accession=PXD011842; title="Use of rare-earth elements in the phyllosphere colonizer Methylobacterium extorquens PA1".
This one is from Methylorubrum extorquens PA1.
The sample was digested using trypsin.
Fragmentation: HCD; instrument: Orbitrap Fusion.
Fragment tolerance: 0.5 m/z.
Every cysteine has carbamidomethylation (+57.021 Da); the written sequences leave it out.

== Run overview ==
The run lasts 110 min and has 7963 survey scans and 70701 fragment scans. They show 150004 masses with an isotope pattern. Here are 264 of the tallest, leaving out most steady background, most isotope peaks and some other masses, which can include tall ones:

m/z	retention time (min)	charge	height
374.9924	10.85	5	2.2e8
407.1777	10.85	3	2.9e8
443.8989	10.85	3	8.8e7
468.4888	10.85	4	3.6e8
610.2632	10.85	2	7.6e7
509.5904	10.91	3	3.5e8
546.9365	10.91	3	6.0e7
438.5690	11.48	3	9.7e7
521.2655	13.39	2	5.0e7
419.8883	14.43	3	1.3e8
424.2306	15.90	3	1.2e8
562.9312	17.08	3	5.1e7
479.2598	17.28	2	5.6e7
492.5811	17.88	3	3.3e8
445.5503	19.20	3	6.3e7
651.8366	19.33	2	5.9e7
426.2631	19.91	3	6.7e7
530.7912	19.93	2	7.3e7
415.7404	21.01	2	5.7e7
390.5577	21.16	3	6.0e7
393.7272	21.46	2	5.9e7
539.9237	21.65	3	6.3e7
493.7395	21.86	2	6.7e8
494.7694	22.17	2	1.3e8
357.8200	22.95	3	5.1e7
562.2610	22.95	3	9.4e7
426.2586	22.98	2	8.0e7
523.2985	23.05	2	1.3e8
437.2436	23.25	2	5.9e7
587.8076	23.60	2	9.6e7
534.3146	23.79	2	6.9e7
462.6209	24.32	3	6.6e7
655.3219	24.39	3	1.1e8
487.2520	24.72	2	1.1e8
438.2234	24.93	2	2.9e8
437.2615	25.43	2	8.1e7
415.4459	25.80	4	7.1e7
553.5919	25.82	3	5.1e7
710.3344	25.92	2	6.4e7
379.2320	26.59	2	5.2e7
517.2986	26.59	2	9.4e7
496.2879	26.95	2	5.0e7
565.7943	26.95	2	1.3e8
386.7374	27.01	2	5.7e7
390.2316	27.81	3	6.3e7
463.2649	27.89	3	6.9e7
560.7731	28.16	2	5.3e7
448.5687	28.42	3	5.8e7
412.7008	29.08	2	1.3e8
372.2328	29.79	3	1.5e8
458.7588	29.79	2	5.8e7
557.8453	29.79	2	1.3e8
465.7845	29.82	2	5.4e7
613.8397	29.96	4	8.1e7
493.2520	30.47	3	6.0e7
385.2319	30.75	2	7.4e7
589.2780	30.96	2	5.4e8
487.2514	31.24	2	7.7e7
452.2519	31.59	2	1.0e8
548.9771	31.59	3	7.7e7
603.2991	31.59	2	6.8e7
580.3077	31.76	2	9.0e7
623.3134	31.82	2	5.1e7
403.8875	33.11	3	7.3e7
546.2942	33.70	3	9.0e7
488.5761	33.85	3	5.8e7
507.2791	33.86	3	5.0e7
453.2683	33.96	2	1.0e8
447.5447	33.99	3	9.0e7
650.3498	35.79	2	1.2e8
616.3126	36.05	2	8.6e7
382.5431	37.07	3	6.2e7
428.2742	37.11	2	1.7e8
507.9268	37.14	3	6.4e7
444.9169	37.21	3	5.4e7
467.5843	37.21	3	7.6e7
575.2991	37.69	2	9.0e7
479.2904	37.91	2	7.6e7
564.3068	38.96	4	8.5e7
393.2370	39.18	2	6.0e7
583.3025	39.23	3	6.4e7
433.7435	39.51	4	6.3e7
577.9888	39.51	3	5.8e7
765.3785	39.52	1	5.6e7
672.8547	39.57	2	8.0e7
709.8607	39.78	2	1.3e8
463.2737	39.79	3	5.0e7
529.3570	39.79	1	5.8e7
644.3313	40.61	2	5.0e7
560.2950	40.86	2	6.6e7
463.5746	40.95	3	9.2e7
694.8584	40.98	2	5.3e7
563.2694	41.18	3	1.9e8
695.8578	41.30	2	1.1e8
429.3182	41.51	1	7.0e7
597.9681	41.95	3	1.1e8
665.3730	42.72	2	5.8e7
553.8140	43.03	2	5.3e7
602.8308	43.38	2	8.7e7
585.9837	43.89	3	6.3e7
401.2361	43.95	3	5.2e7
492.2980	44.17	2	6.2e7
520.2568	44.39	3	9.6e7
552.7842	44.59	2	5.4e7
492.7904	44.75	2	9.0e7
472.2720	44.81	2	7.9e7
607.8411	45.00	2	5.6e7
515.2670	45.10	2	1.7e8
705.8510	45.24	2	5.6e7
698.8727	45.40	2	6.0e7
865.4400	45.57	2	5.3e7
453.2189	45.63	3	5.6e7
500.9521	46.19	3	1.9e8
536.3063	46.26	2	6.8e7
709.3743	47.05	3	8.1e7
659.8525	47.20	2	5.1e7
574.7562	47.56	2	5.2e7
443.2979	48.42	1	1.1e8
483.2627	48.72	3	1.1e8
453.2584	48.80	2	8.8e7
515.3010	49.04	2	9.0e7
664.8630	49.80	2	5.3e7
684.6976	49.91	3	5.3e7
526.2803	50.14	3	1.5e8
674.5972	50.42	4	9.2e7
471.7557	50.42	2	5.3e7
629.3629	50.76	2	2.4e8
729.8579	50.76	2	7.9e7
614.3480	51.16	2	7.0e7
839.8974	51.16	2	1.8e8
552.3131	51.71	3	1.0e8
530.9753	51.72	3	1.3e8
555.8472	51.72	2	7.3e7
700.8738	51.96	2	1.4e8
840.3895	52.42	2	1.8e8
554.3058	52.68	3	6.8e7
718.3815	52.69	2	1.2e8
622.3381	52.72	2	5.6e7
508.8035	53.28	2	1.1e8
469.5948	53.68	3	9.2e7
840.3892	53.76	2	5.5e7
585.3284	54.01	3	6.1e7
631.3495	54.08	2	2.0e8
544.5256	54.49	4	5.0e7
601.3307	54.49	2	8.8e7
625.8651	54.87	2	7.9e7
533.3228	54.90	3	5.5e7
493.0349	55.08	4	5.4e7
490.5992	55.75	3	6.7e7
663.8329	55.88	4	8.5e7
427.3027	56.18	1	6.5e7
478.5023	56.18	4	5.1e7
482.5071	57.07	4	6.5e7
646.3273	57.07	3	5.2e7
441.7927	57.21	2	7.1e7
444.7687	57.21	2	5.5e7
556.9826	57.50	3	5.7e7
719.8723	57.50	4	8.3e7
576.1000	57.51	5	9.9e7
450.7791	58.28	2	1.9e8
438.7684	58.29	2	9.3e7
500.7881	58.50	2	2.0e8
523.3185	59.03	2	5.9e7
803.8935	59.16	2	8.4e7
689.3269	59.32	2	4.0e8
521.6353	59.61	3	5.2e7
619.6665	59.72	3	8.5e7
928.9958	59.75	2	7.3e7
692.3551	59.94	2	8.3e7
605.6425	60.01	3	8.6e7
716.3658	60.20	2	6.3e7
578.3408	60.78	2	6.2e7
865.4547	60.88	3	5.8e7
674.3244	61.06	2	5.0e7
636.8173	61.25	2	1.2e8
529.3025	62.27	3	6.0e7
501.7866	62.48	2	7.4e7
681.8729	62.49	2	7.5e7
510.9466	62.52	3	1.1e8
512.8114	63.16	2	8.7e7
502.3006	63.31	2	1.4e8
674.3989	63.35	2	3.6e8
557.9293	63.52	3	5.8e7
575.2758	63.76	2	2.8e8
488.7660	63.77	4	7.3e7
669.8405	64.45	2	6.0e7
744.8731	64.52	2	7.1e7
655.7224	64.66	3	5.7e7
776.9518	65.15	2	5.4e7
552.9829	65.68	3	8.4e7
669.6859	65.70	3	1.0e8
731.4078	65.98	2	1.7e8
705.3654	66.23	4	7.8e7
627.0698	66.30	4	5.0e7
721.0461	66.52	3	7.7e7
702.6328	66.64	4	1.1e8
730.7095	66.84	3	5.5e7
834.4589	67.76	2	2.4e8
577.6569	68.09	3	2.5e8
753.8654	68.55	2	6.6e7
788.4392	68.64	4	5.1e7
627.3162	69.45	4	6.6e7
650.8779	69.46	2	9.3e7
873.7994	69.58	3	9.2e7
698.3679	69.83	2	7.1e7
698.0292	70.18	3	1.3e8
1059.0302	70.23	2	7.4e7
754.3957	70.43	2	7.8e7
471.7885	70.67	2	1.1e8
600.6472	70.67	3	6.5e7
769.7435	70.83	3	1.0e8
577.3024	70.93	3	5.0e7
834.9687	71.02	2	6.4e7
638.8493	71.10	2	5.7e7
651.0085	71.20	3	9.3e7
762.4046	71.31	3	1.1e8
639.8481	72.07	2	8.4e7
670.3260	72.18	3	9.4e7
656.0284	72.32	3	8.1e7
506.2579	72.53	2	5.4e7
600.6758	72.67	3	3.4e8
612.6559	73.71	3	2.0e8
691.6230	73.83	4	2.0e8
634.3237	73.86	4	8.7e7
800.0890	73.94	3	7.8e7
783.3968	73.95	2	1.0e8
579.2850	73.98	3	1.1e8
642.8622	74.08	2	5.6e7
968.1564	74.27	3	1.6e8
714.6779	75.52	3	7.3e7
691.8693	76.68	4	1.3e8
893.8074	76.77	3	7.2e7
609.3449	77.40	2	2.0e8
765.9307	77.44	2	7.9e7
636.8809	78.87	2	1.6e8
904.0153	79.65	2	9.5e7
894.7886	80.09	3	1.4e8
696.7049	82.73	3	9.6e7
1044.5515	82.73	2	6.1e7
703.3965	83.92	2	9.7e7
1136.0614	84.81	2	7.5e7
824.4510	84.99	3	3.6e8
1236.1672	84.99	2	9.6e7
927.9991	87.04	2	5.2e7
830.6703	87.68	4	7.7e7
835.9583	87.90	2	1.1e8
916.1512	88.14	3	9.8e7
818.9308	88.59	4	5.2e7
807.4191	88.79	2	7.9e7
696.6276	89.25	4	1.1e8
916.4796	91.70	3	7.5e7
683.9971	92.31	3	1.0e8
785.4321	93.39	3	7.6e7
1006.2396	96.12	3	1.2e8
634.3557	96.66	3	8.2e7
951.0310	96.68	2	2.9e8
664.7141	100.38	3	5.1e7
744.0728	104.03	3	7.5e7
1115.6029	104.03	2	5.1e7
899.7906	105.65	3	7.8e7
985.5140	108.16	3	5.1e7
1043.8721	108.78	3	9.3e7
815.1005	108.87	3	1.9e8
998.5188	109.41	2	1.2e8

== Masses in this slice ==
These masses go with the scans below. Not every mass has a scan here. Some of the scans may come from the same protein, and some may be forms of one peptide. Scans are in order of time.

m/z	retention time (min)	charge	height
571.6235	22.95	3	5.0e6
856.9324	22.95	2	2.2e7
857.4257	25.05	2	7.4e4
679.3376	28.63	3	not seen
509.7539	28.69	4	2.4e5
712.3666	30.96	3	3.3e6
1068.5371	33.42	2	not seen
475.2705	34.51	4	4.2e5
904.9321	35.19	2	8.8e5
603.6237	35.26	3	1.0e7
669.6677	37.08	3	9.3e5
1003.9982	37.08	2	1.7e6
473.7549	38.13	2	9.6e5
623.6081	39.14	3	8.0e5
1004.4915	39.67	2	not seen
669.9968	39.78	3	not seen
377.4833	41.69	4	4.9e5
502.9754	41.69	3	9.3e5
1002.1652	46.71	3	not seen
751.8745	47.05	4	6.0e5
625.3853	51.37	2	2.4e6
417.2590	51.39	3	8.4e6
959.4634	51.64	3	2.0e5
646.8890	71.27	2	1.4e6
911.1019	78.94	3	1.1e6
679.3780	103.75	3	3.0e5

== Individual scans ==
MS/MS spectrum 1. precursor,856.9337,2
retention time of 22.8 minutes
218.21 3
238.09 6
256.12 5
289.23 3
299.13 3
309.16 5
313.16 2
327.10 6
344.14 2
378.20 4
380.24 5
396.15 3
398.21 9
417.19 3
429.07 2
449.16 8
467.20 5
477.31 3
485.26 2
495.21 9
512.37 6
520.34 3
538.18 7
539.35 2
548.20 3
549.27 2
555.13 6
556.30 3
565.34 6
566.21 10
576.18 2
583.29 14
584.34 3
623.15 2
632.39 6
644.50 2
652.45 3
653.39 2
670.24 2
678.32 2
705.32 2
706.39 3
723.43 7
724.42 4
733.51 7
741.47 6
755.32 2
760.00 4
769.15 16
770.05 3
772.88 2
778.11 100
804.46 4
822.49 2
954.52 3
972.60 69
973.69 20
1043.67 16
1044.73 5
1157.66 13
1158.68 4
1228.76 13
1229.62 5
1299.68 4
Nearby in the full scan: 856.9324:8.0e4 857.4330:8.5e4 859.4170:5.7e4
Assignments: 218.21 is y2; 289.23 is y3; 417.19 is y5; 632.39 is y8; 733.51 is y9; 972.60 is y12; 1043.67 is y13; 1157.66 is y14; 1228.76 is y15; 1299.68 is y16; 778.11 is y19²⁺; 256.12 is b3; 313.16 is b4; 485.26 is b6; 741.47 is b9; 954.52 is y12-H2O; 769.15 is y19-H2O²⁺; 652.45 is b8-H2O; 723.43 is b9-H2O; 973.69 is y12 isotope; 1044.73 is y13 isotope; 1158.68 is y14 isotope; 1229.62 is y15 isotope
Putative peptide: SAPGTAANAPAATGSAGAAAK
P(correct): 99%
From: DUF2147 domain-containing protein (KEC54_18765, A0AAX3WAI9, Methylorubrum extorquens)

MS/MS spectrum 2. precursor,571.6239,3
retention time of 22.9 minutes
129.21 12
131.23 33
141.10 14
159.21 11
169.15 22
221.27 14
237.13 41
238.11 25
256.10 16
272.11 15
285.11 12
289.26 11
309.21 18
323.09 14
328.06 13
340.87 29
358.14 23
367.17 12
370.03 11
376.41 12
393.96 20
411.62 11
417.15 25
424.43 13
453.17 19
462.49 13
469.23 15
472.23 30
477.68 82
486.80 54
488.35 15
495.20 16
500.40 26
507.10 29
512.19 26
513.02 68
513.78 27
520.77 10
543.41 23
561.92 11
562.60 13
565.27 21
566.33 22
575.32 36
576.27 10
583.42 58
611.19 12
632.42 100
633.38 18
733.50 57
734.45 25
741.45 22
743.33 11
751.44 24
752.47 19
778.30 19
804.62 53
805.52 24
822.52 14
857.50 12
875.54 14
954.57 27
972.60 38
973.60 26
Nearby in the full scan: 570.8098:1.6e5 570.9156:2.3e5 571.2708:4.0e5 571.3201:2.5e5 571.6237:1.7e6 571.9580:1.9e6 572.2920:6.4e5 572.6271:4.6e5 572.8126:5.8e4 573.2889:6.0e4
The same neutral mass as scan 1, at another charge and at about the same time. Recurring here: scan 1's b3, b9, y3, y5, y8, y9, y12 and y19²⁺.
Assignments: 289.26 is y3; 417.15 is y5; 488.35 is y6; 575.32 is y7; 632.42 is y8; 733.50 is y9; 804.62 is y10; 875.54 is y11; 972.60 is y12; 486.80 is y12²⁺; 778.30 is y19²⁺; 159.21 is b2; 256.10 is b3; 741.45 is b9; 141.10 is b2-H2O; 131.23 is a2; 576.27 is y7 isotope; 633.38 is y8 isotope; 734.45 is y9 isotope; 805.52 is y10 isotope; 973.60 is y12 isotope
Putative peptide: SAPGTAANAPAATGSAGAAAK
P(correct): 99%
From: DUF2147 domain-containing protein (KEC54_18765, A0AAX3WAI9, Methylorubrum extorquens)

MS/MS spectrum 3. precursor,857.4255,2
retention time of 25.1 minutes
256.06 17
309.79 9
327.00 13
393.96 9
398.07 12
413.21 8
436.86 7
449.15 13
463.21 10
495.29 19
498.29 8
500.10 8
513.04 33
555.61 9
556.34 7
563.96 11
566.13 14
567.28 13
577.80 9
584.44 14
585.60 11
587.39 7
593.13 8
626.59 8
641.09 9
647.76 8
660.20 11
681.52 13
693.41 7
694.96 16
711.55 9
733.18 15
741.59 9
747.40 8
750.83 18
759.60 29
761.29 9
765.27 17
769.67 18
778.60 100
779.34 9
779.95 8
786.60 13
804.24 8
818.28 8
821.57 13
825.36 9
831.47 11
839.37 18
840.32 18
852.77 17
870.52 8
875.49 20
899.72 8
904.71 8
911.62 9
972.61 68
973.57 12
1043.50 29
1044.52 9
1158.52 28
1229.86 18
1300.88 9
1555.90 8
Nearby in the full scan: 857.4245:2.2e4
Against scan 1, the neutral mass is about 0.98 Da heavier. Recurring here: scan 1's b3, y12, y13 and y19²⁺.
Assignments: 804.24 is y10; 875.49 is y11; 972.61 is y12; 1043.50 is y13; 1158.52 is y14; 1555.90 is y19; 778.60 is y19²⁺; 256.06 is b3; 556.34 is b7; 839.37 is b10; 973.57 is y12 isotope; 1044.52 is y13 isotope
Putative peptide: SAPGTAAN[+0.9840]APAATGSAGAAAK
P(correct): 98%
From: DUF2147 domain-containing protein (KEC54_18765, A0AAX3WAI9, Methylorubrum extorquens)

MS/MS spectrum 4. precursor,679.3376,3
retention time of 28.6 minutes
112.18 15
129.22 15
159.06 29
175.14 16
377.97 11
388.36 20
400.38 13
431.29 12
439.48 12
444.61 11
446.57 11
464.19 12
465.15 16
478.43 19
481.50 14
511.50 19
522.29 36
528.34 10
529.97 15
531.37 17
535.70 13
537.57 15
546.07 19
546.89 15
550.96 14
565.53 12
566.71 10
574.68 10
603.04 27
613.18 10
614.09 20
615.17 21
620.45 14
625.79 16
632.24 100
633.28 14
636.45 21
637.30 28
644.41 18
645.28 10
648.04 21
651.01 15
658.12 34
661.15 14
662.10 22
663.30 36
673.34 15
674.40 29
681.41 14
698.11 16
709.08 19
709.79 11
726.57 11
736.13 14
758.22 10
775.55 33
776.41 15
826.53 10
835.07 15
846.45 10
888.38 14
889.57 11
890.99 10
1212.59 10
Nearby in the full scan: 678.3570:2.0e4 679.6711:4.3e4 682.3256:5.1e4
Assignments: 175.14 is y1; 674.40 is y6; 775.55 is y7; 388.36 is y7²⁺; 888.38 is y8; 709.08 is y13²⁺; 511.50 is y14³⁺; 835.07 is y15²⁺; 632.24 is y17³⁺; 620.45 is b6; 574.68 is b11²⁺; 528.34 is y5-H2O; 431.29 is y4 or b9²⁺; 159.06 is imm. W; 776.41 is y7 isotope
Putative peptide: AAPQHDPSGTWLTQDGKAR
P(correct): 99%
From: DUF2147 domain-containing protein (KEC54_18765, A0AAX3WAI9, Methylorubrum extorquens)

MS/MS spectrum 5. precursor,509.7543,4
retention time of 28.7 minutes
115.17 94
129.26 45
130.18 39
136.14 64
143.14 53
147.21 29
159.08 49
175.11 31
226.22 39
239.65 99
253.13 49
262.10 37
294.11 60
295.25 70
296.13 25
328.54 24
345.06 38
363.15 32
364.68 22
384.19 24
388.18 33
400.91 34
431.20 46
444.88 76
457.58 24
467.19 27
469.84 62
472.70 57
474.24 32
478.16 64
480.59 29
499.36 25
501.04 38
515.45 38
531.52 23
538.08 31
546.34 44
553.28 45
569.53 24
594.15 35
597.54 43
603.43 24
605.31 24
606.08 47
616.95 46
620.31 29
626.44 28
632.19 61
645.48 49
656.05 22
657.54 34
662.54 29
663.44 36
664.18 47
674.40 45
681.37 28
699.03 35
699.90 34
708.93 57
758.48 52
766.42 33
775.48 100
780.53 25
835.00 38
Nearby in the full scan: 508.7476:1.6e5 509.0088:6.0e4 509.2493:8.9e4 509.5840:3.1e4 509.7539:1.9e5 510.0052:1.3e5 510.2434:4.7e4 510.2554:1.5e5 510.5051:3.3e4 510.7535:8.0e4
Same neutral mass as scan 4, in a different charge state and at about the same time. Recurring here: scan 4's b6, y1, y6, y7, y13²⁺ and y15²⁺.
Assignments: 175.11 is y1; 546.34 is y5; 674.40 is y6; 775.48 is y7; 538.08 is y9²⁺; 616.95 is y11²⁺; 708.93 is y13²⁺; 766.42 is y14²⁺; 835.00 is y15²⁺; 656.05 is y18³⁺; 143.14 is b2; 253.13 is b5²⁺; 620.31 is b6; 115.17 is a2; 431.20 is b9²⁺ or y4; 159.08 is imm. W
Putative peptide: AAPQHDPSGTWLTQDGKAR
P(correct): 99%
From: DUF2147 domain-containing protein (KEC54_18765, A0AAX3WAI9, Methylorubrum extorquens)

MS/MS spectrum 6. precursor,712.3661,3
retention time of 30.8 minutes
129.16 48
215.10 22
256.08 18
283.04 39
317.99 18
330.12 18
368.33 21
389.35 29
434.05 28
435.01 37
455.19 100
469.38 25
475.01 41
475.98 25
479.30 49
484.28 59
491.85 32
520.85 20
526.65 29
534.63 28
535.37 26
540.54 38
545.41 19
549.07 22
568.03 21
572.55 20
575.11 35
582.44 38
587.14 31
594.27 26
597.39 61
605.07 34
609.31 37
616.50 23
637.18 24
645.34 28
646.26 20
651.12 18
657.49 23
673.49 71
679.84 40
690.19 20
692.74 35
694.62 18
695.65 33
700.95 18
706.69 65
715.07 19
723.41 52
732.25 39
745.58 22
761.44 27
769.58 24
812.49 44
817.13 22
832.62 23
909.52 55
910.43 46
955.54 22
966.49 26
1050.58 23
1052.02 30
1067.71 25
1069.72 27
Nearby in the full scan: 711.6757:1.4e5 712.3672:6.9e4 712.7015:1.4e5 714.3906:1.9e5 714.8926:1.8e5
Assignments: 540.54 is y5; 597.39 is y6; 812.49 is y8; 909.52 is y9; 966.49 is y10; 1067.71 is y11; 732.25 is y15²⁺; 545.41 is b5; 673.49 is b6; 955.54 is b9; 605.07 is b12-H2O²⁺; 534.63 is y11²⁺ or b10²⁺; 1050.58 is y11-NH3 or b10-H2O; 706.69 is p-H2O³⁺
Putative peptide: KVTDTQPGQLTGPTNGPNGPR
P(correct): 90%
From: DUF2147 domain-containing protein (KEC54_18765, A0AAX3WAI9, Methylorubrum extorquens)

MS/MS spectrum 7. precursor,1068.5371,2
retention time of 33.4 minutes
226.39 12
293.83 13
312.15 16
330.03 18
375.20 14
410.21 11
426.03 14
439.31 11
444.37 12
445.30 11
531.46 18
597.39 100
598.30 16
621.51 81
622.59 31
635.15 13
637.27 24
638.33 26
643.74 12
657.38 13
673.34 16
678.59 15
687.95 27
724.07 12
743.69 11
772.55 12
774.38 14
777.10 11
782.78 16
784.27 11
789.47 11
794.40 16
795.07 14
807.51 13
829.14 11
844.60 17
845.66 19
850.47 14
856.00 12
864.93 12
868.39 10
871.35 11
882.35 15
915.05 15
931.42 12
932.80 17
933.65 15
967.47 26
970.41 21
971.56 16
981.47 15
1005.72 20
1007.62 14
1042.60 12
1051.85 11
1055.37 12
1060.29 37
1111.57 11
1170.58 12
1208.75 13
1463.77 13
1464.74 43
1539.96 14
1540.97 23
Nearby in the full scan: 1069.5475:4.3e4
Assignments: 597.39 is y6; 967.47 is y10; 1463.77 is y15; 444.37 is b4; 673.34 is b6; 1539.96 is b15; 1208.75 is b12-H2O; 312.15 is b3-NH3 or y3-NH3; 598.30 is y6 isotope
Putative peptide: KVTDTQPGQLTGPTN[+0.9840]GPNGPR
P(correct): 25%
Other contenders: anything else (confidence 75%)
From: DUF2147 domain-containing protein (KEC54_18765, A0AAX3WAI9, Methylorubrum extorquens), if the peptide is right

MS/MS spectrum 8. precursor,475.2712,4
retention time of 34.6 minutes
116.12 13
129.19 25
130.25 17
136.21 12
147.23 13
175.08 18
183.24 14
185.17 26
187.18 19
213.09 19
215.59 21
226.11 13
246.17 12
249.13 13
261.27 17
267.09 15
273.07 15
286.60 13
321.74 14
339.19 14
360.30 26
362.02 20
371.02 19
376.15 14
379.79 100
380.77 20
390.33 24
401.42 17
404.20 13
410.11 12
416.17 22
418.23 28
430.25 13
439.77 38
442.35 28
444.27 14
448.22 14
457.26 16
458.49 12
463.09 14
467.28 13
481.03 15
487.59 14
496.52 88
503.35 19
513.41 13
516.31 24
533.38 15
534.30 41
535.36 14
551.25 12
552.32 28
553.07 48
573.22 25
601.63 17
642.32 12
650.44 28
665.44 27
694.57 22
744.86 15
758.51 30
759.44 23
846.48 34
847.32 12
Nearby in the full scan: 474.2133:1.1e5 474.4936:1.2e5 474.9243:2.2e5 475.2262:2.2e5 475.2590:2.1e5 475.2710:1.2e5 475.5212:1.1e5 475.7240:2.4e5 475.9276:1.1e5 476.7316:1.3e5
Assignments: 175.08 is y1; 430.25 is y3; 642.32 is y5; 553.07 is y9²⁺; 601.63 is y10²⁺; 694.57 is y12²⁺; 439.77 is y11³⁺ or y7²⁺; 496.52 is y8²⁺ or y13³⁺
Putative peptide: APDKVADPIIVHPDVRR
P(correct): 99%
From: 3-methylmercaptopropionyl-CoA dehydrogenase (KEC54_17895, A0AAX3WA21, Methylorubrum extorquens)

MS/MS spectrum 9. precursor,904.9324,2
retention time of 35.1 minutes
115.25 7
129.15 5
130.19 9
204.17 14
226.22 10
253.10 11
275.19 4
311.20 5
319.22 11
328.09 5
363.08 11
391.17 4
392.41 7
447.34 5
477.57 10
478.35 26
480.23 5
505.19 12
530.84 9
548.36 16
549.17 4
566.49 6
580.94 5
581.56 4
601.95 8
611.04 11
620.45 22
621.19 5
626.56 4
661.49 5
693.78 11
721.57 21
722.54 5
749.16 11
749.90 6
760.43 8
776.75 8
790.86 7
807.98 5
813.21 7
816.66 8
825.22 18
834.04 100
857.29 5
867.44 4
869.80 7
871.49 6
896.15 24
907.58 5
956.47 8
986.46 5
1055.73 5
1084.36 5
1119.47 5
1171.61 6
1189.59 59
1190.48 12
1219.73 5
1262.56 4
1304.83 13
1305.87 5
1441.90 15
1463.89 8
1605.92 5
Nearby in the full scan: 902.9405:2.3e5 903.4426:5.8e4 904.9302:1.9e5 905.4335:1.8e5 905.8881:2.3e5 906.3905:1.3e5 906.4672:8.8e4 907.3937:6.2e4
Relative to scan 5, the neutral mass is about 227.14 Da lighter. Recurring here: scan 5's b6. Shifted by that mass, divided by the ion's charge: scan 5's y5 to 319.22 (y3 here), y6 to 447.34 (y4 here), y7 to 548.36 (y5 here), y15²⁺ to 721.57 (y13²⁺ here).
Assignments: 204.17 is y2; 319.22 is y3; 447.34 is y4; 548.36 is y5; 661.49 is y6; 1189.59 is y11; 1304.83 is y12; 1441.90 is y13; 721.57 is y13²⁺; 834.04 is y15²⁺; 505.19 is b5; 620.45 is b6; 1605.92 is b15; 129.15 is y1-H2O; 130.19 is y1-NH3; 1171.61 is y11-H2O; 825.22 is y15-H2O²⁺; 115.25 is a2; 896.15 is p-H2O²⁺; 549.17 is y5 isotope; 1190.48 is y11 isotope; 1305.87 is y12 isotope
Putative peptide: AAPQHDPSGTWLTQDGK
P(correct): 99%
From: DUF2147 domain-containing protein (KEC54_18765, A0AAX3WAI9, Methylorubrum extorquens)

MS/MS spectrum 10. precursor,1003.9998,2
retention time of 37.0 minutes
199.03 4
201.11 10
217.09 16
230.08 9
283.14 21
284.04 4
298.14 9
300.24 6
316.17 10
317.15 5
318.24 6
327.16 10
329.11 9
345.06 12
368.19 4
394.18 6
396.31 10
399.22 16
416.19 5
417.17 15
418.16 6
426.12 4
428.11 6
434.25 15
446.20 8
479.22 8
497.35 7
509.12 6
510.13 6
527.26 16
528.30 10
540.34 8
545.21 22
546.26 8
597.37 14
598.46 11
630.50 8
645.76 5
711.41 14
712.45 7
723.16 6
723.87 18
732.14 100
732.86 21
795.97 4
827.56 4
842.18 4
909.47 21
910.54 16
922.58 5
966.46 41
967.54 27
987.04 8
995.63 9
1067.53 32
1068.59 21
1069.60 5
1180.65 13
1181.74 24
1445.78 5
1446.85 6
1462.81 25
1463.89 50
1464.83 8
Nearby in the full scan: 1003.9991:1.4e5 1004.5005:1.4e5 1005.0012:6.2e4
Compared with scan 6, the neutral mass is about 128.09 Da lighter. The peaks in common include scan 6's y5, y6, y9, y10, y11 and y15²⁺. Shifted by that mass: scan 6's b5 to 417.17 (b4 here), b6 to 545.21 (b5 here), b9 to 827.56 (b8 here).
Assignments: 329.11 is y3; 540.34 is y5; 597.37 is y6; 711.41 is y7; 909.47 is y9; 966.46 is y10; 1067.53 is y11; 1180.65 is y12; 1462.81 is y15; 732.14 is y15²⁺; 795.97 is y16²⁺; 201.11 is b2; 316.17 is b3; 417.17 is b4; 545.21 is b5; 827.56 is b8; 1445.78 is y15-NH3; 298.14 is b3-H2O; 399.22 is b4-H2O; 527.26 is b5-H2O; 922.58 is b9-H2O; 418.16 is b4 isotope; 546.26 is b5 isotope; 712.45 is y7 isotope; 967.54 is y10 isotope; 1068.59 is y11 isotope; 1446.85 is y15-NH3 isotope
Putative peptide: VTDTQPGQLTGPTNGPNGPR
P(correct): 99%
From: DUF2147 domain-containing protein (KEC54_18765, A0AAX3WAI9, Methylorubrum extorquens)

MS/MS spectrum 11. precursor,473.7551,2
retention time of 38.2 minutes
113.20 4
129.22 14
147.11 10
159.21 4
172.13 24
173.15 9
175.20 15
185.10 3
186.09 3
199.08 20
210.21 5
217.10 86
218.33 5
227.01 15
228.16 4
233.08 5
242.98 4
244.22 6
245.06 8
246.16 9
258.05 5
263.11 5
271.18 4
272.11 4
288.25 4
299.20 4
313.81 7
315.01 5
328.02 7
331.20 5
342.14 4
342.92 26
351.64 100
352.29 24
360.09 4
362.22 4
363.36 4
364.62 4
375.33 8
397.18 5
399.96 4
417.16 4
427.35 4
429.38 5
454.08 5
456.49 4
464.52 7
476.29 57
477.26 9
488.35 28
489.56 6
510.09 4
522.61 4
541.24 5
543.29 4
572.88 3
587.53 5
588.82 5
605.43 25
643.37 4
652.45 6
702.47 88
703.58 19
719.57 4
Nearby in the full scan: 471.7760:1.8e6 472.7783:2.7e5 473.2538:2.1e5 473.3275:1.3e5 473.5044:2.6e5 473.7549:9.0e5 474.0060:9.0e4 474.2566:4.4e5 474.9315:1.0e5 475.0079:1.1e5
Assignments: 175.20 is y1; 288.25 is y2; 375.33 is y3; 476.29 is y4; 605.43 is y5; 702.47 is y6; 351.64 is y6²⁺; 245.06 is b2; 342.92 is y6-H2O²⁺; 217.10 is a2; 477.26 is y4 isotope; 703.58 is y6 isotope
Putative peptide: MLPETSLR
P(correct): 99%
From: 3-methylmercaptopropionyl-CoA dehydrogenase (KEC54_17895, A0AAX3WA21, Methylorubrum extorquens)

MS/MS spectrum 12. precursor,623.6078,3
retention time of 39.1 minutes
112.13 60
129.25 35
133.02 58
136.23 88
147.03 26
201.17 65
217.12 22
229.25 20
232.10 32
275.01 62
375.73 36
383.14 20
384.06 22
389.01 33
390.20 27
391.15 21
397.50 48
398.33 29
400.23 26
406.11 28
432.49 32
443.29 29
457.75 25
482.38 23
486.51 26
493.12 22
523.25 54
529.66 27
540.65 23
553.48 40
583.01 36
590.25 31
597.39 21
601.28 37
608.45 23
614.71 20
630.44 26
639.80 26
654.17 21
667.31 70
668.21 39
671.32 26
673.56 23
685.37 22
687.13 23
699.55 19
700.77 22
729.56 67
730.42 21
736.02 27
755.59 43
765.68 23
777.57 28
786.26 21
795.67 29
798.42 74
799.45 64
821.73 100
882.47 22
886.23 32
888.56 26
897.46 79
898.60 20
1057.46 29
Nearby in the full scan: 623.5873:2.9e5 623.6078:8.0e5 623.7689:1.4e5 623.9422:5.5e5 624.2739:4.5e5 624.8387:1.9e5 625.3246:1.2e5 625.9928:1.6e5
Assignments: 147.03 is y1; 390.20 is y4; 553.48 is y5; 667.31 is y6; 798.42 is y7; 897.46 is y8; 1057.46 is y9; 529.66 is y9²⁺; 523.25 is y14³⁺; 671.32 is y12-H2O²⁺; 136.23 is imm. Y; 668.21 is y6 isotope; 898.60 is y8 isotope
Putative peptide: MGIHANSTCVMNYDGAK
P(correct): 98%
From: 3-methylmercaptopropionyl-CoA dehydrogenase (KEC54_17895, A0AAX3WA21, Methylorubrum extorquens)

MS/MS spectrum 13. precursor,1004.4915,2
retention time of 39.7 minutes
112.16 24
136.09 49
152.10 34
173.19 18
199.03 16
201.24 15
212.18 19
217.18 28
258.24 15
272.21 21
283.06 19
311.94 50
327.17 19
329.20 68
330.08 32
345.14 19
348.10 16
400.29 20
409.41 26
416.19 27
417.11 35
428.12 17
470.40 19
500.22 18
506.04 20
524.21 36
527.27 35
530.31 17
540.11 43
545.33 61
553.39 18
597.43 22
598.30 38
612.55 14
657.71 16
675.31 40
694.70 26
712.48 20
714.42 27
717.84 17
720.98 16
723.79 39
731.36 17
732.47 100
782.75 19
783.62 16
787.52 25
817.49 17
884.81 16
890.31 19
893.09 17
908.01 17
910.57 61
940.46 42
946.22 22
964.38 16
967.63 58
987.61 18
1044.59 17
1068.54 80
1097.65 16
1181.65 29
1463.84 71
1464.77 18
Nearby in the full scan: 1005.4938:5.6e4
Against scan 10, the neutral mass is about 0.98 Da heavier. Recurring here: scan 10's b2, b4, b5, y3 and y15²⁺.
Assignments: 272.21 is y2; 329.20 is y3; 598.30 is y6; 712.48 is y7; 910.57 is y9; 967.63 is y10; 1068.54 is y11; 1181.65 is y12; 1463.84 is y15; 732.47 is y15²⁺; 201.24 is b2; 417.11 is b4; 545.33 is b5; 940.46 is b9; 527.27 is b5-H2O; 173.19 is a2; 1464.77 is y15 isotope
Putative peptide: VTDTQPGQLTGPTNGPN[+0.9840]GPR
P(correct): 65%
Other contenders: VTDTQPGQLTGPTN[+0.9840]GPNGPR (confidence 30%)
Positional isomers that this scan does not fully resolve.
From: DUF2147 domain-containing protein (KEC54_18765, A0AAX3WAI9, Methylorubrum extorquens)

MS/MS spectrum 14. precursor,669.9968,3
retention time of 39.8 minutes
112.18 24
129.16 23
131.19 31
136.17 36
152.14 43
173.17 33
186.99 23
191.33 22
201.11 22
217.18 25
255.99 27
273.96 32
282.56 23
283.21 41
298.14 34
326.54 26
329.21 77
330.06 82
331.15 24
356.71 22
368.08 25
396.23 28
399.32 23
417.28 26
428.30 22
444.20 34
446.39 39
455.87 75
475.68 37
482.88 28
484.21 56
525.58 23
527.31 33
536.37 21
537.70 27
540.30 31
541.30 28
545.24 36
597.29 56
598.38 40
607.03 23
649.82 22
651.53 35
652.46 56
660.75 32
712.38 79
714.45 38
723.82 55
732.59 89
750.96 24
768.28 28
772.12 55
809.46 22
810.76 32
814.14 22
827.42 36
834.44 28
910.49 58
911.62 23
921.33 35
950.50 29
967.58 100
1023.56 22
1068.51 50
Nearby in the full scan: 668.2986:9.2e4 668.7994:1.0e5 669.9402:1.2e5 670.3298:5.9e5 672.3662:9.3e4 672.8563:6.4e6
Compared with scan 10, the neutral mass is about 0.98 Da heavier. The peaks in common include scan 10's b2, b4, b5, b8, y3 and y15²⁺.
Assignments: 329.21 is y3; 444.20 is y4; 541.30 is y5; 712.38 is y7; 356.71 is y7²⁺; 910.49 is y9; 455.87 is y9²⁺; 967.58 is y10; 484.21 is y10²⁺; 1068.51 is y11; 732.59 is y15²⁺; 201.11 is b2; 417.28 is b4; 545.24 is b5; 827.42 is b8; 950.50 is y10-NH3; 298.14 is b3-H2O; 527.31 is b5-H2O; 809.46 is b8-H2O; 1023.56 is b10-H2O; 173.17 is a2; 911.62 is y9 isotope
Putative peptide: VTDTQPGQLTGPTNGPN[+0.9840]GPR
P(correct): 85%
Other contenders: VTDTQPGQLTGPTN[+0.9840]GPNGPR (confidence 10%)
Positional isomers that this scan does not fully resolve.
From: DUF2147 domain-containing protein (KEC54_18765, A0AAX3WAI9, Methylorubrum extorquens)

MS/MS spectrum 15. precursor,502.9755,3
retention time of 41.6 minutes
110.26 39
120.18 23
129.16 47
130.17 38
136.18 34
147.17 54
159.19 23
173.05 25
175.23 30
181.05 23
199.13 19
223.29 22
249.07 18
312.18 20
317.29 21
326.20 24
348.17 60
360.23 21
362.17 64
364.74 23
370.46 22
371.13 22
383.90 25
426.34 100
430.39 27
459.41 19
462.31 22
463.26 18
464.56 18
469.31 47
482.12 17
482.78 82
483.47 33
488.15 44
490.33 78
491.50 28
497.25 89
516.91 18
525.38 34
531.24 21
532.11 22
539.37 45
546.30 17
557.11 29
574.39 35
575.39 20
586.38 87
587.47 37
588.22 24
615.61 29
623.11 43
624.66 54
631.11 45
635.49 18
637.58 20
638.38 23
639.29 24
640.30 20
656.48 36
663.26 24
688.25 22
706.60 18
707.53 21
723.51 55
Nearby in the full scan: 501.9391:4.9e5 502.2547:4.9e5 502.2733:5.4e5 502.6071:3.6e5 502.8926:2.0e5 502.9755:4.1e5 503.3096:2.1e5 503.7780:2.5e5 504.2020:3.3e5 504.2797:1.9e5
Assignments: 147.17 is y1; 317.29 is y3; 430.39 is y4; 656.48 is y6; 546.30 is y10²⁺; 586.38 is b6; 723.51 is b7; 362.17 is b7²⁺; 426.34 is b8²⁺; 482.78 is b9²⁺; 539.37 is b10²⁺; 624.66 is b12²⁺; 129.16 is y1-H2O; 525.38 is y5-H2O; 312.18 is b3-NH3; 497.25 is p-H2O³⁺; 110.26 is imm. H; 587.47 is b6 isotope
Putative peptide: TRASLGHQLILGLK
P(correct): 99%
From: DUF2147 domain-containing protein (KEC54_18765, A0AAX3WAI9, Methylorubrum extorquens)

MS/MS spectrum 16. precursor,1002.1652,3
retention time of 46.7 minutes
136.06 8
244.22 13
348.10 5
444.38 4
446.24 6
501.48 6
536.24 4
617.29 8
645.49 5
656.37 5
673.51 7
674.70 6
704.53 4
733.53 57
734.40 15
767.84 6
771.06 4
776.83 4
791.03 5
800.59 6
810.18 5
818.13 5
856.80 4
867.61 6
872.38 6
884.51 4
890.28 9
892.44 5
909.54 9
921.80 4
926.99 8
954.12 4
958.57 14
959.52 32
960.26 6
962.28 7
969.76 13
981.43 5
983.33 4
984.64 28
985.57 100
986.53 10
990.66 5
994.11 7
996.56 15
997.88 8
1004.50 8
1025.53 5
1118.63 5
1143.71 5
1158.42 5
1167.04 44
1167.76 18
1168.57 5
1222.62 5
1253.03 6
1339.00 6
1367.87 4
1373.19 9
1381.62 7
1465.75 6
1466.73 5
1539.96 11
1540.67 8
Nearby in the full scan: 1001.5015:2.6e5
Assignments: 244.22 is y2; 501.48 is y4; 1465.75 is y14; 733.53 is y14²⁺; 791.03 is y15²⁺; 890.28 is y17²⁺; 1167.04 is y23²⁺; 1339.00 is y26²⁺; 959.52 is y28³⁺; 444.38 is b4; 673.51 is b6; 1539.96 is b15; 909.54 is y18-H2O²⁺; 1143.71 is b23-H2O²⁺; 645.49 is a6; 996.56 is p-H2O³⁺; 1466.73 is y14 isotope
Putative peptide: KVTDTQPGQLTGPTN[+0.9840]GPNGPRADAEWAPK
P(correct): 85%
Other contenders: anything else (confidence 15%)
From: DUF2147 domain-containing protein (KEC54_18765, A0AAX3WAI9, Methylorubrum extorquens)

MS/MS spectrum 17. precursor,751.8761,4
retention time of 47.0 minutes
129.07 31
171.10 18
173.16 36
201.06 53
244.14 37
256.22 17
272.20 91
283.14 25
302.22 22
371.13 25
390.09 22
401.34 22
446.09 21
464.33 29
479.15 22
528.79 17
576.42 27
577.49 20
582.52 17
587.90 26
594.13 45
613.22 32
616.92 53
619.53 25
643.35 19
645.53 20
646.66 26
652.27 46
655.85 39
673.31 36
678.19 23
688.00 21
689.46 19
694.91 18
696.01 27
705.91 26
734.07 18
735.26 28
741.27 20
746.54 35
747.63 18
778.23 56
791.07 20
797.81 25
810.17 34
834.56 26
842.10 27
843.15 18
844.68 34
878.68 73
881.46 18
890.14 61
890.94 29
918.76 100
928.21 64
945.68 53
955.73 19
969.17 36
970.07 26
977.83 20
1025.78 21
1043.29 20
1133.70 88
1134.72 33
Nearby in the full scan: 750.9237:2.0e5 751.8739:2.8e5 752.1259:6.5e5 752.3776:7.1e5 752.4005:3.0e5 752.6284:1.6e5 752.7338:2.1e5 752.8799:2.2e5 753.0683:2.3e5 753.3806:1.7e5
Assignments: 244.14 is y2; 1043.29 is y9; 734.07 is y14²⁺; 791.07 is y15²⁺; 890.14 is y17²⁺; 918.76 is y18²⁺; 969.17 is y19²⁺; 646.66 is y19³⁺; 1025.78 is y20²⁺; 778.23 is y23³⁺; 673.31 is b6; 129.07 is y1-H2O
Putative peptide: KVTDTQPGQLTGPTNGPN[+0.9840]GPRADAEWAPK
P(correct): 40%
Other contenders: KVTDTQPGQLTGPTN[+0.9840]GPNGPRADAEWAPK (confidence 25%); anything else (confidence 35%)
Positional isomers that this scan does not fully resolve.
From: DUF2147 domain-containing protein (KEC54_18765, A0AAX3WAI9, Methylorubrum extorquens), if the peptide is right

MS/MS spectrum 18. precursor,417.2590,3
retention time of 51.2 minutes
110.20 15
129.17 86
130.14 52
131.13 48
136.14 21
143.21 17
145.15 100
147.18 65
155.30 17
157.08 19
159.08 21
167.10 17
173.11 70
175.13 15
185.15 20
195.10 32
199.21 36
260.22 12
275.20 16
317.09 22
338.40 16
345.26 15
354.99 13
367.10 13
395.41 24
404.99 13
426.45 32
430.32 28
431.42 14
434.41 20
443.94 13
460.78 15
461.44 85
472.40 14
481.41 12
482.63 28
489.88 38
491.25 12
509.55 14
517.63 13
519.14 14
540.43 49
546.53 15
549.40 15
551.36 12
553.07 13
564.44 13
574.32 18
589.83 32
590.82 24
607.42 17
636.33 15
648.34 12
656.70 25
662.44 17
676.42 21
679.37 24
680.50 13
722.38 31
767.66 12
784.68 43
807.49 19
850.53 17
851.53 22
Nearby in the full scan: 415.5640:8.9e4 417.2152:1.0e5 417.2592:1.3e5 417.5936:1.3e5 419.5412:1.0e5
Compared with scan 15, the neutral mass is about 257.15 Da lighter. Shared peaks include that scan's y1, y3, y4, y6 and y10²⁺.
Assignments: 147.18 is y1; 260.22 is y2; 317.09 is y3; 430.32 is y4; 656.70 is y6; 784.68 is y7; 461.44 is y8²⁺; 489.88 is y9²⁺; 546.53 is y10²⁺; 589.83 is y11²⁺; 159.08 is b2; 129.17 is y1-H2O; 110.20 is imm. H
Putative peptide: ASLGHQLILGLK
P(correct): 99%
From: DUF2147 domain-containing protein (KEC54_18765, A0AAX3WAI9, Methylorubrum extorquens)

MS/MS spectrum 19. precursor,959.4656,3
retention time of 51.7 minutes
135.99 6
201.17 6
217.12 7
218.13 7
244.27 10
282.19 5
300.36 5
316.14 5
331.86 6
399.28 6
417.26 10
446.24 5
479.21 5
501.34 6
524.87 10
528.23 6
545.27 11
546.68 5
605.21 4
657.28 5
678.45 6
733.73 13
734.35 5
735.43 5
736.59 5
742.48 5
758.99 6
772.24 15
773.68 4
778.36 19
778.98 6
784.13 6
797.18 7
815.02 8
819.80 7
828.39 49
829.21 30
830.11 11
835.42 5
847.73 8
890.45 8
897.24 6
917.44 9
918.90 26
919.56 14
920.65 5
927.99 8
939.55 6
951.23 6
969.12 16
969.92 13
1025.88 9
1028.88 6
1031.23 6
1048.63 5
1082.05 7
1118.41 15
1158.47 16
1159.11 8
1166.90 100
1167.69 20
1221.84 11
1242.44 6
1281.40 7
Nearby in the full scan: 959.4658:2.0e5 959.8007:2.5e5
Relative to scan 16, this peptide measures about 128.10 Da lighter. Shared peaks include scan 16's y2, y4, y14²⁺ and y23²⁺. Moved by the same mass: scan 16's b4 to 316.14 (b3 here), b6 to 545.27 (b5 here).
Assignments: 244.27 is y2; 501.34 is y4; 733.73 is y14²⁺; 918.90 is y18²⁺; 969.12 is y19²⁺; 1025.88 is y20²⁺; 1118.41 is y22²⁺; 1166.90 is y23²⁺; 778.36 is y23³⁺; 201.17 is b2; 316.14 is b3; 417.26 is b4; 545.27 is b5; 917.44 is b19²⁺; 1031.23 is b21²⁺; 772.24 is y23-H2O³⁺; 1221.84 is y24-H2O²⁺; 399.28 is b4-H2O; 528.23 is b5-NH3
Putative peptide: VTDTQPGQLTGPTNGPN[+0.9840]GPRADAEWAPK
P(correct): 60%
Other contenders: VTDTQPGQLTGPTN[+0.9840]GPNGPRADAEWAPK (confidence 30%)
Positional isomers that this scan does not fully resolve.
From: DUF2147 domain-containing protein (KEC54_18765, A0AAX3WAI9, Methylorubrum extorquens)

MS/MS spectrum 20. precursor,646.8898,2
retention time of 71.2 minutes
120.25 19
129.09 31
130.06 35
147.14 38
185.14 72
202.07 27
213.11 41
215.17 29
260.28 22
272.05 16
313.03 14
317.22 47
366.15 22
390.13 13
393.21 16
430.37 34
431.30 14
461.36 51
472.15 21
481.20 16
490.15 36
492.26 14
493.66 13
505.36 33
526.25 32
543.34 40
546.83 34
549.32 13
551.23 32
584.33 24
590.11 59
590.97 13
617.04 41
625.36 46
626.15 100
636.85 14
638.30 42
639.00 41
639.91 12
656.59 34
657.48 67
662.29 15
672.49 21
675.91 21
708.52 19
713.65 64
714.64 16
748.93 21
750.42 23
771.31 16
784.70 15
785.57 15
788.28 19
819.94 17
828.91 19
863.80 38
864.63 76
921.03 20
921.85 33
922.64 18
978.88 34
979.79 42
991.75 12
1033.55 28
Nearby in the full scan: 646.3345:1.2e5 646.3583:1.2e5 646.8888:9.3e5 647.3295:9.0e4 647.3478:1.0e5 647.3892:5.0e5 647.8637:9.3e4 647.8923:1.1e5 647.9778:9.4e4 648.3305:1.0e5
Compared with scan 18, this peptide measures about 43.01 Da heavier. Shared peaks include scan 18's y3, y4, y6, y7, y8²⁺, y9²⁺, y10²⁺ and y11²⁺. Shifted by that mass: that scan's b2 to 202.07.
Assignments: 147.14 is y1; 260.28 is y2; 317.22 is y3; 430.37 is y4; 543.34 is y5; 656.59 is y6; 784.70 is y7; 921.85 is y8; 461.36 is y8²⁺; 978.88 is y9; 490.15 is y9²⁺; 546.83 is y10²⁺; 590.11 is y11²⁺; 202.07 is b2; 750.42 is b7; 1033.55 is b10; 129.09 is y1-H2O; 638.30 is p-H2O²⁺
Putative peptide: [+43.0058]-ASLGHQLILGLK
P(correct): 70%
Other contenders: anything else (confidence 30%)
From: DUF2147 domain-containing protein (KEC54_18765, A0AAX3WAI9, Methylorubrum extorquens), if the peptide is right

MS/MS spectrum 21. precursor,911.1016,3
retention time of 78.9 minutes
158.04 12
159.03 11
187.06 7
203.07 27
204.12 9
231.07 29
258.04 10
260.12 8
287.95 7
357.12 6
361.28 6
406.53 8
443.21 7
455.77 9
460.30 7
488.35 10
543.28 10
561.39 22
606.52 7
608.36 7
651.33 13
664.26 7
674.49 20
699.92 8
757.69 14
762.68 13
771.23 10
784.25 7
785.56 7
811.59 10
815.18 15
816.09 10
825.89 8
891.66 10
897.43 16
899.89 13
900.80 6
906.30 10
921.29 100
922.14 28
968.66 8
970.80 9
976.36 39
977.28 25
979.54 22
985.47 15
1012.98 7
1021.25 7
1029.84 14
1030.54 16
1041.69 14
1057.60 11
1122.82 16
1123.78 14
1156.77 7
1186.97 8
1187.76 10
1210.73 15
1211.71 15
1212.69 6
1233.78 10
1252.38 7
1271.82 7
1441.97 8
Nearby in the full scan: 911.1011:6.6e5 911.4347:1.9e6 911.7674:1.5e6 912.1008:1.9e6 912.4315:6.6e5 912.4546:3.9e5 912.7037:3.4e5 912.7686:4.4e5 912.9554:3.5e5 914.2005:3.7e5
Assignments: 260.12 is y2; 187.06 is y3²⁺; 543.28 is y5; 976.36 is y9; 1210.73 is y11; 899.89 is y16²⁺; 1029.84 is y19²⁺; 1122.82 is y20²⁺; 1186.97 is y22²⁺; 231.07 is b2; 488.35 is b5; 674.49 is b6; 203.07 is a2; 460.30 is a5; 977.28 is y9 isotope
Putative peptide: MVEGAWTGTMNLTEPHCGTDLGLLK
P(correct): 90%
From: 3-methylmercaptopropionyl-CoA dehydrogenase (KEC54_17895, A0AAX3WA21, Methylorubrum extorquens)

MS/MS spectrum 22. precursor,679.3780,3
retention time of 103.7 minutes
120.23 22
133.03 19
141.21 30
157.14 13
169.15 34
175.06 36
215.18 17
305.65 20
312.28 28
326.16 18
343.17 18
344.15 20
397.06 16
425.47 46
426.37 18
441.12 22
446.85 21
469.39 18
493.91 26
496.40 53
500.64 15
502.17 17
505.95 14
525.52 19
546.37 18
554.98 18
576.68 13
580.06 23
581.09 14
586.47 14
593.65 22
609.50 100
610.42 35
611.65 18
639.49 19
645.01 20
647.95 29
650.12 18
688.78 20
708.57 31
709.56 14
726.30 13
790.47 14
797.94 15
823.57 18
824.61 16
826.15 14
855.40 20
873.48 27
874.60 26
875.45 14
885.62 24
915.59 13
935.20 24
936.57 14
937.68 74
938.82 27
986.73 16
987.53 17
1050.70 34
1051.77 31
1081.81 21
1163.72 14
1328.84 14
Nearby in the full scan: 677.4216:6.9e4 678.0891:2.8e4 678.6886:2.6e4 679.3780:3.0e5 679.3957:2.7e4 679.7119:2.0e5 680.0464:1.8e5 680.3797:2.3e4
Assignments: 175.06 is y1; 312.28 is y2; 425.47 is y3; 496.40 is y4; 609.50 is y5; 708.57 is y6; 823.57 is y7; 937.68 is y8; 1050.70 is y9; 1163.72 is y10; 169.15 is b2; 873.48 is b8; 986.73 is b9; 493.91 is b9²⁺; 1328.84 is b12; 141.21 is a2; 469.39 is y8²⁺ or y12-H2O³⁺; 120.23 is imm. F; 426.37 is y3 isotope; 610.42 is y5 isotope; 709.56 is y6 isotope; 938.82 is y8 isotope
Putative peptide: APVEDTLFLLNDVLAIHR
P(correct): 99%
From: 3-methylmercaptopropionyl-CoA dehydrogenase (KEC54_17895, A0AAX3WA21, Methylorubrum extorquens)

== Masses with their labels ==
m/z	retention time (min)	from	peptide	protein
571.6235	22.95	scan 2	SAPGTAANAPAATGSAGAAAK	DUF2147 domain-containing protein (A0AAX3WAI9)
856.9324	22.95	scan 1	SAPGTAANAPAATGSAGAAAK	DUF2147 domain-containing protein (A0AAX3WAI9)
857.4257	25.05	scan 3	SAPGTAAN[+0.9840]APAATGSAGAAAK	DUF2147 domain-containing protein (A0AAX3WAI9)
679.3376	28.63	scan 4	AAPQHDPSGTWLTQDGKAR	DUF2147 domain-containing protein (A0AAX3WAI9)
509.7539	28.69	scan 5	AAPQHDPSGTWLTQDGKAR	DUF2147 domain-containing protein (A0AAX3WAI9)
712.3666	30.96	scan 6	KVTDTQPGQLTGPTNGPNGPR	DUF2147 domain-containing protein (A0AAX3WAI9)
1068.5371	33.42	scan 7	KVTDTQPGQLTGPTN[+0.9840]GPNGPR (only a guess)	DUF2147 domain-containing protein (A0AAX3WAI9), if the peptide is right
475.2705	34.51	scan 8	APDKVADPIIVHPDVRR	3-methylmercaptopropionyl-CoA dehydrogenase (A0AAX3WA21)
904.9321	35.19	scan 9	AAPQHDPSGTWLTQDGK	DUF2147 domain-containing protein (A0AAX3WAI9)
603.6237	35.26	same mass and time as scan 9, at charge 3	AAPQHDPSGTWLTQDGK	DUF2147 domain-containing protein (A0AAX3WAI9)
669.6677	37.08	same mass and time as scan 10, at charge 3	VTDTQPGQLTGPTNGPNGPR	DUF2147 domain-containing protein (A0AAX3WAI9)
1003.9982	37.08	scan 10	VTDTQPGQLTGPTNGPNGPR	DUF2147 domain-containing protein (A0AAX3WAI9)
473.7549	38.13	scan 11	MLPETSLR	3-methylmercaptopropionyl-CoA dehydrogenase (A0AAX3WA21)
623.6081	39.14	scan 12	MGIHANSTCVMNYDGAK	3-methylmercaptopropionyl-CoA dehydrogenase (A0AAX3WA21)
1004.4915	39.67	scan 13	VTDTQPGQLTGPTNGPN[+0.9840]GPR (site uncertain)	DUF2147 domain-containing protein (A0AAX3WAI9)
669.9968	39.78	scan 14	VTDTQPGQLTGPTNGPN[+0.9840]GPR (site uncertain)	DUF2147 domain-containing protein (A0AAX3WAI9)
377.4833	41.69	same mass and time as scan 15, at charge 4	TRASLGHQLILGLK	DUF2147 domain-containing protein (A0AAX3WAI9)
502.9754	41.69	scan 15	TRASLGHQLILGLK	DUF2147 domain-containing protein (A0AAX3WAI9)
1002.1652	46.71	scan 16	KVTDTQPGQLTGPTN[+0.9840]GPNGPRADAEWAPK	DUF2147 domain-containing protein (A0AAX3WAI9)
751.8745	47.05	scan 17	KVTDTQPGQLTGPTNGPN[+0.9840]GPRADAEWAPK (only a guess)	DUF2147 domain-containing protein (A0AAX3WAI9), if the peptide is right
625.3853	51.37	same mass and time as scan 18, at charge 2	ASLGHQLILGLK	DUF2147 domain-containing protein (A0AAX3WAI9)
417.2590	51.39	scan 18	ASLGHQLILGLK	DUF2147 domain-containing protein (A0AAX3WAI9)
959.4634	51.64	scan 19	VTDTQPGQLTGPTNGPN[+0.9840]GPRADAEWAPK (site uncertain)	DUF2147 domain-containing protein (A0AAX3WAI9)
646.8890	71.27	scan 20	[+43.0058]-ASLGHQLILGLK (uncertain)	DUF2147 domain-containing protein (A0AAX3WAI9), if the peptide is right
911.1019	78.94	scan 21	MVEGAWTGTMNLTEPHCGTDLGLLK	3-methylmercaptopropionyl-CoA dehydrogenase (A0AAX3WA21)
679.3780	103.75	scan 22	APVEDTLFLLNDVLAIHR	3-methylmercaptopropionyl-CoA dehydrogenase (A0AAX3WA21)

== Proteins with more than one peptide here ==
- Scans 1, 2, 3, 4, 5, 6, 9, 10, 13, 14, 15, 16, 18 and 19: 9 peptides of DUF2147 domain-containing protein (KEC54_18765, A0AAX3WAI9, Methylorubrum extorquens). These scans cover residues 39-57, 100-113 and 163-212 of its 229 residues. Scans 7, 17 and 20 may belong here too.
- Scans 8, 11, 12, 21 and 22: 5 peptides of 3-methylmercaptopropionyl-CoA dehydrogenase (KEC54_17895, A0AAX3WA21, Methylorubrum extorquens). These scans cover residues 6-23, 154-178, 258-274, 332-348 and 570-577 of its 596 residues.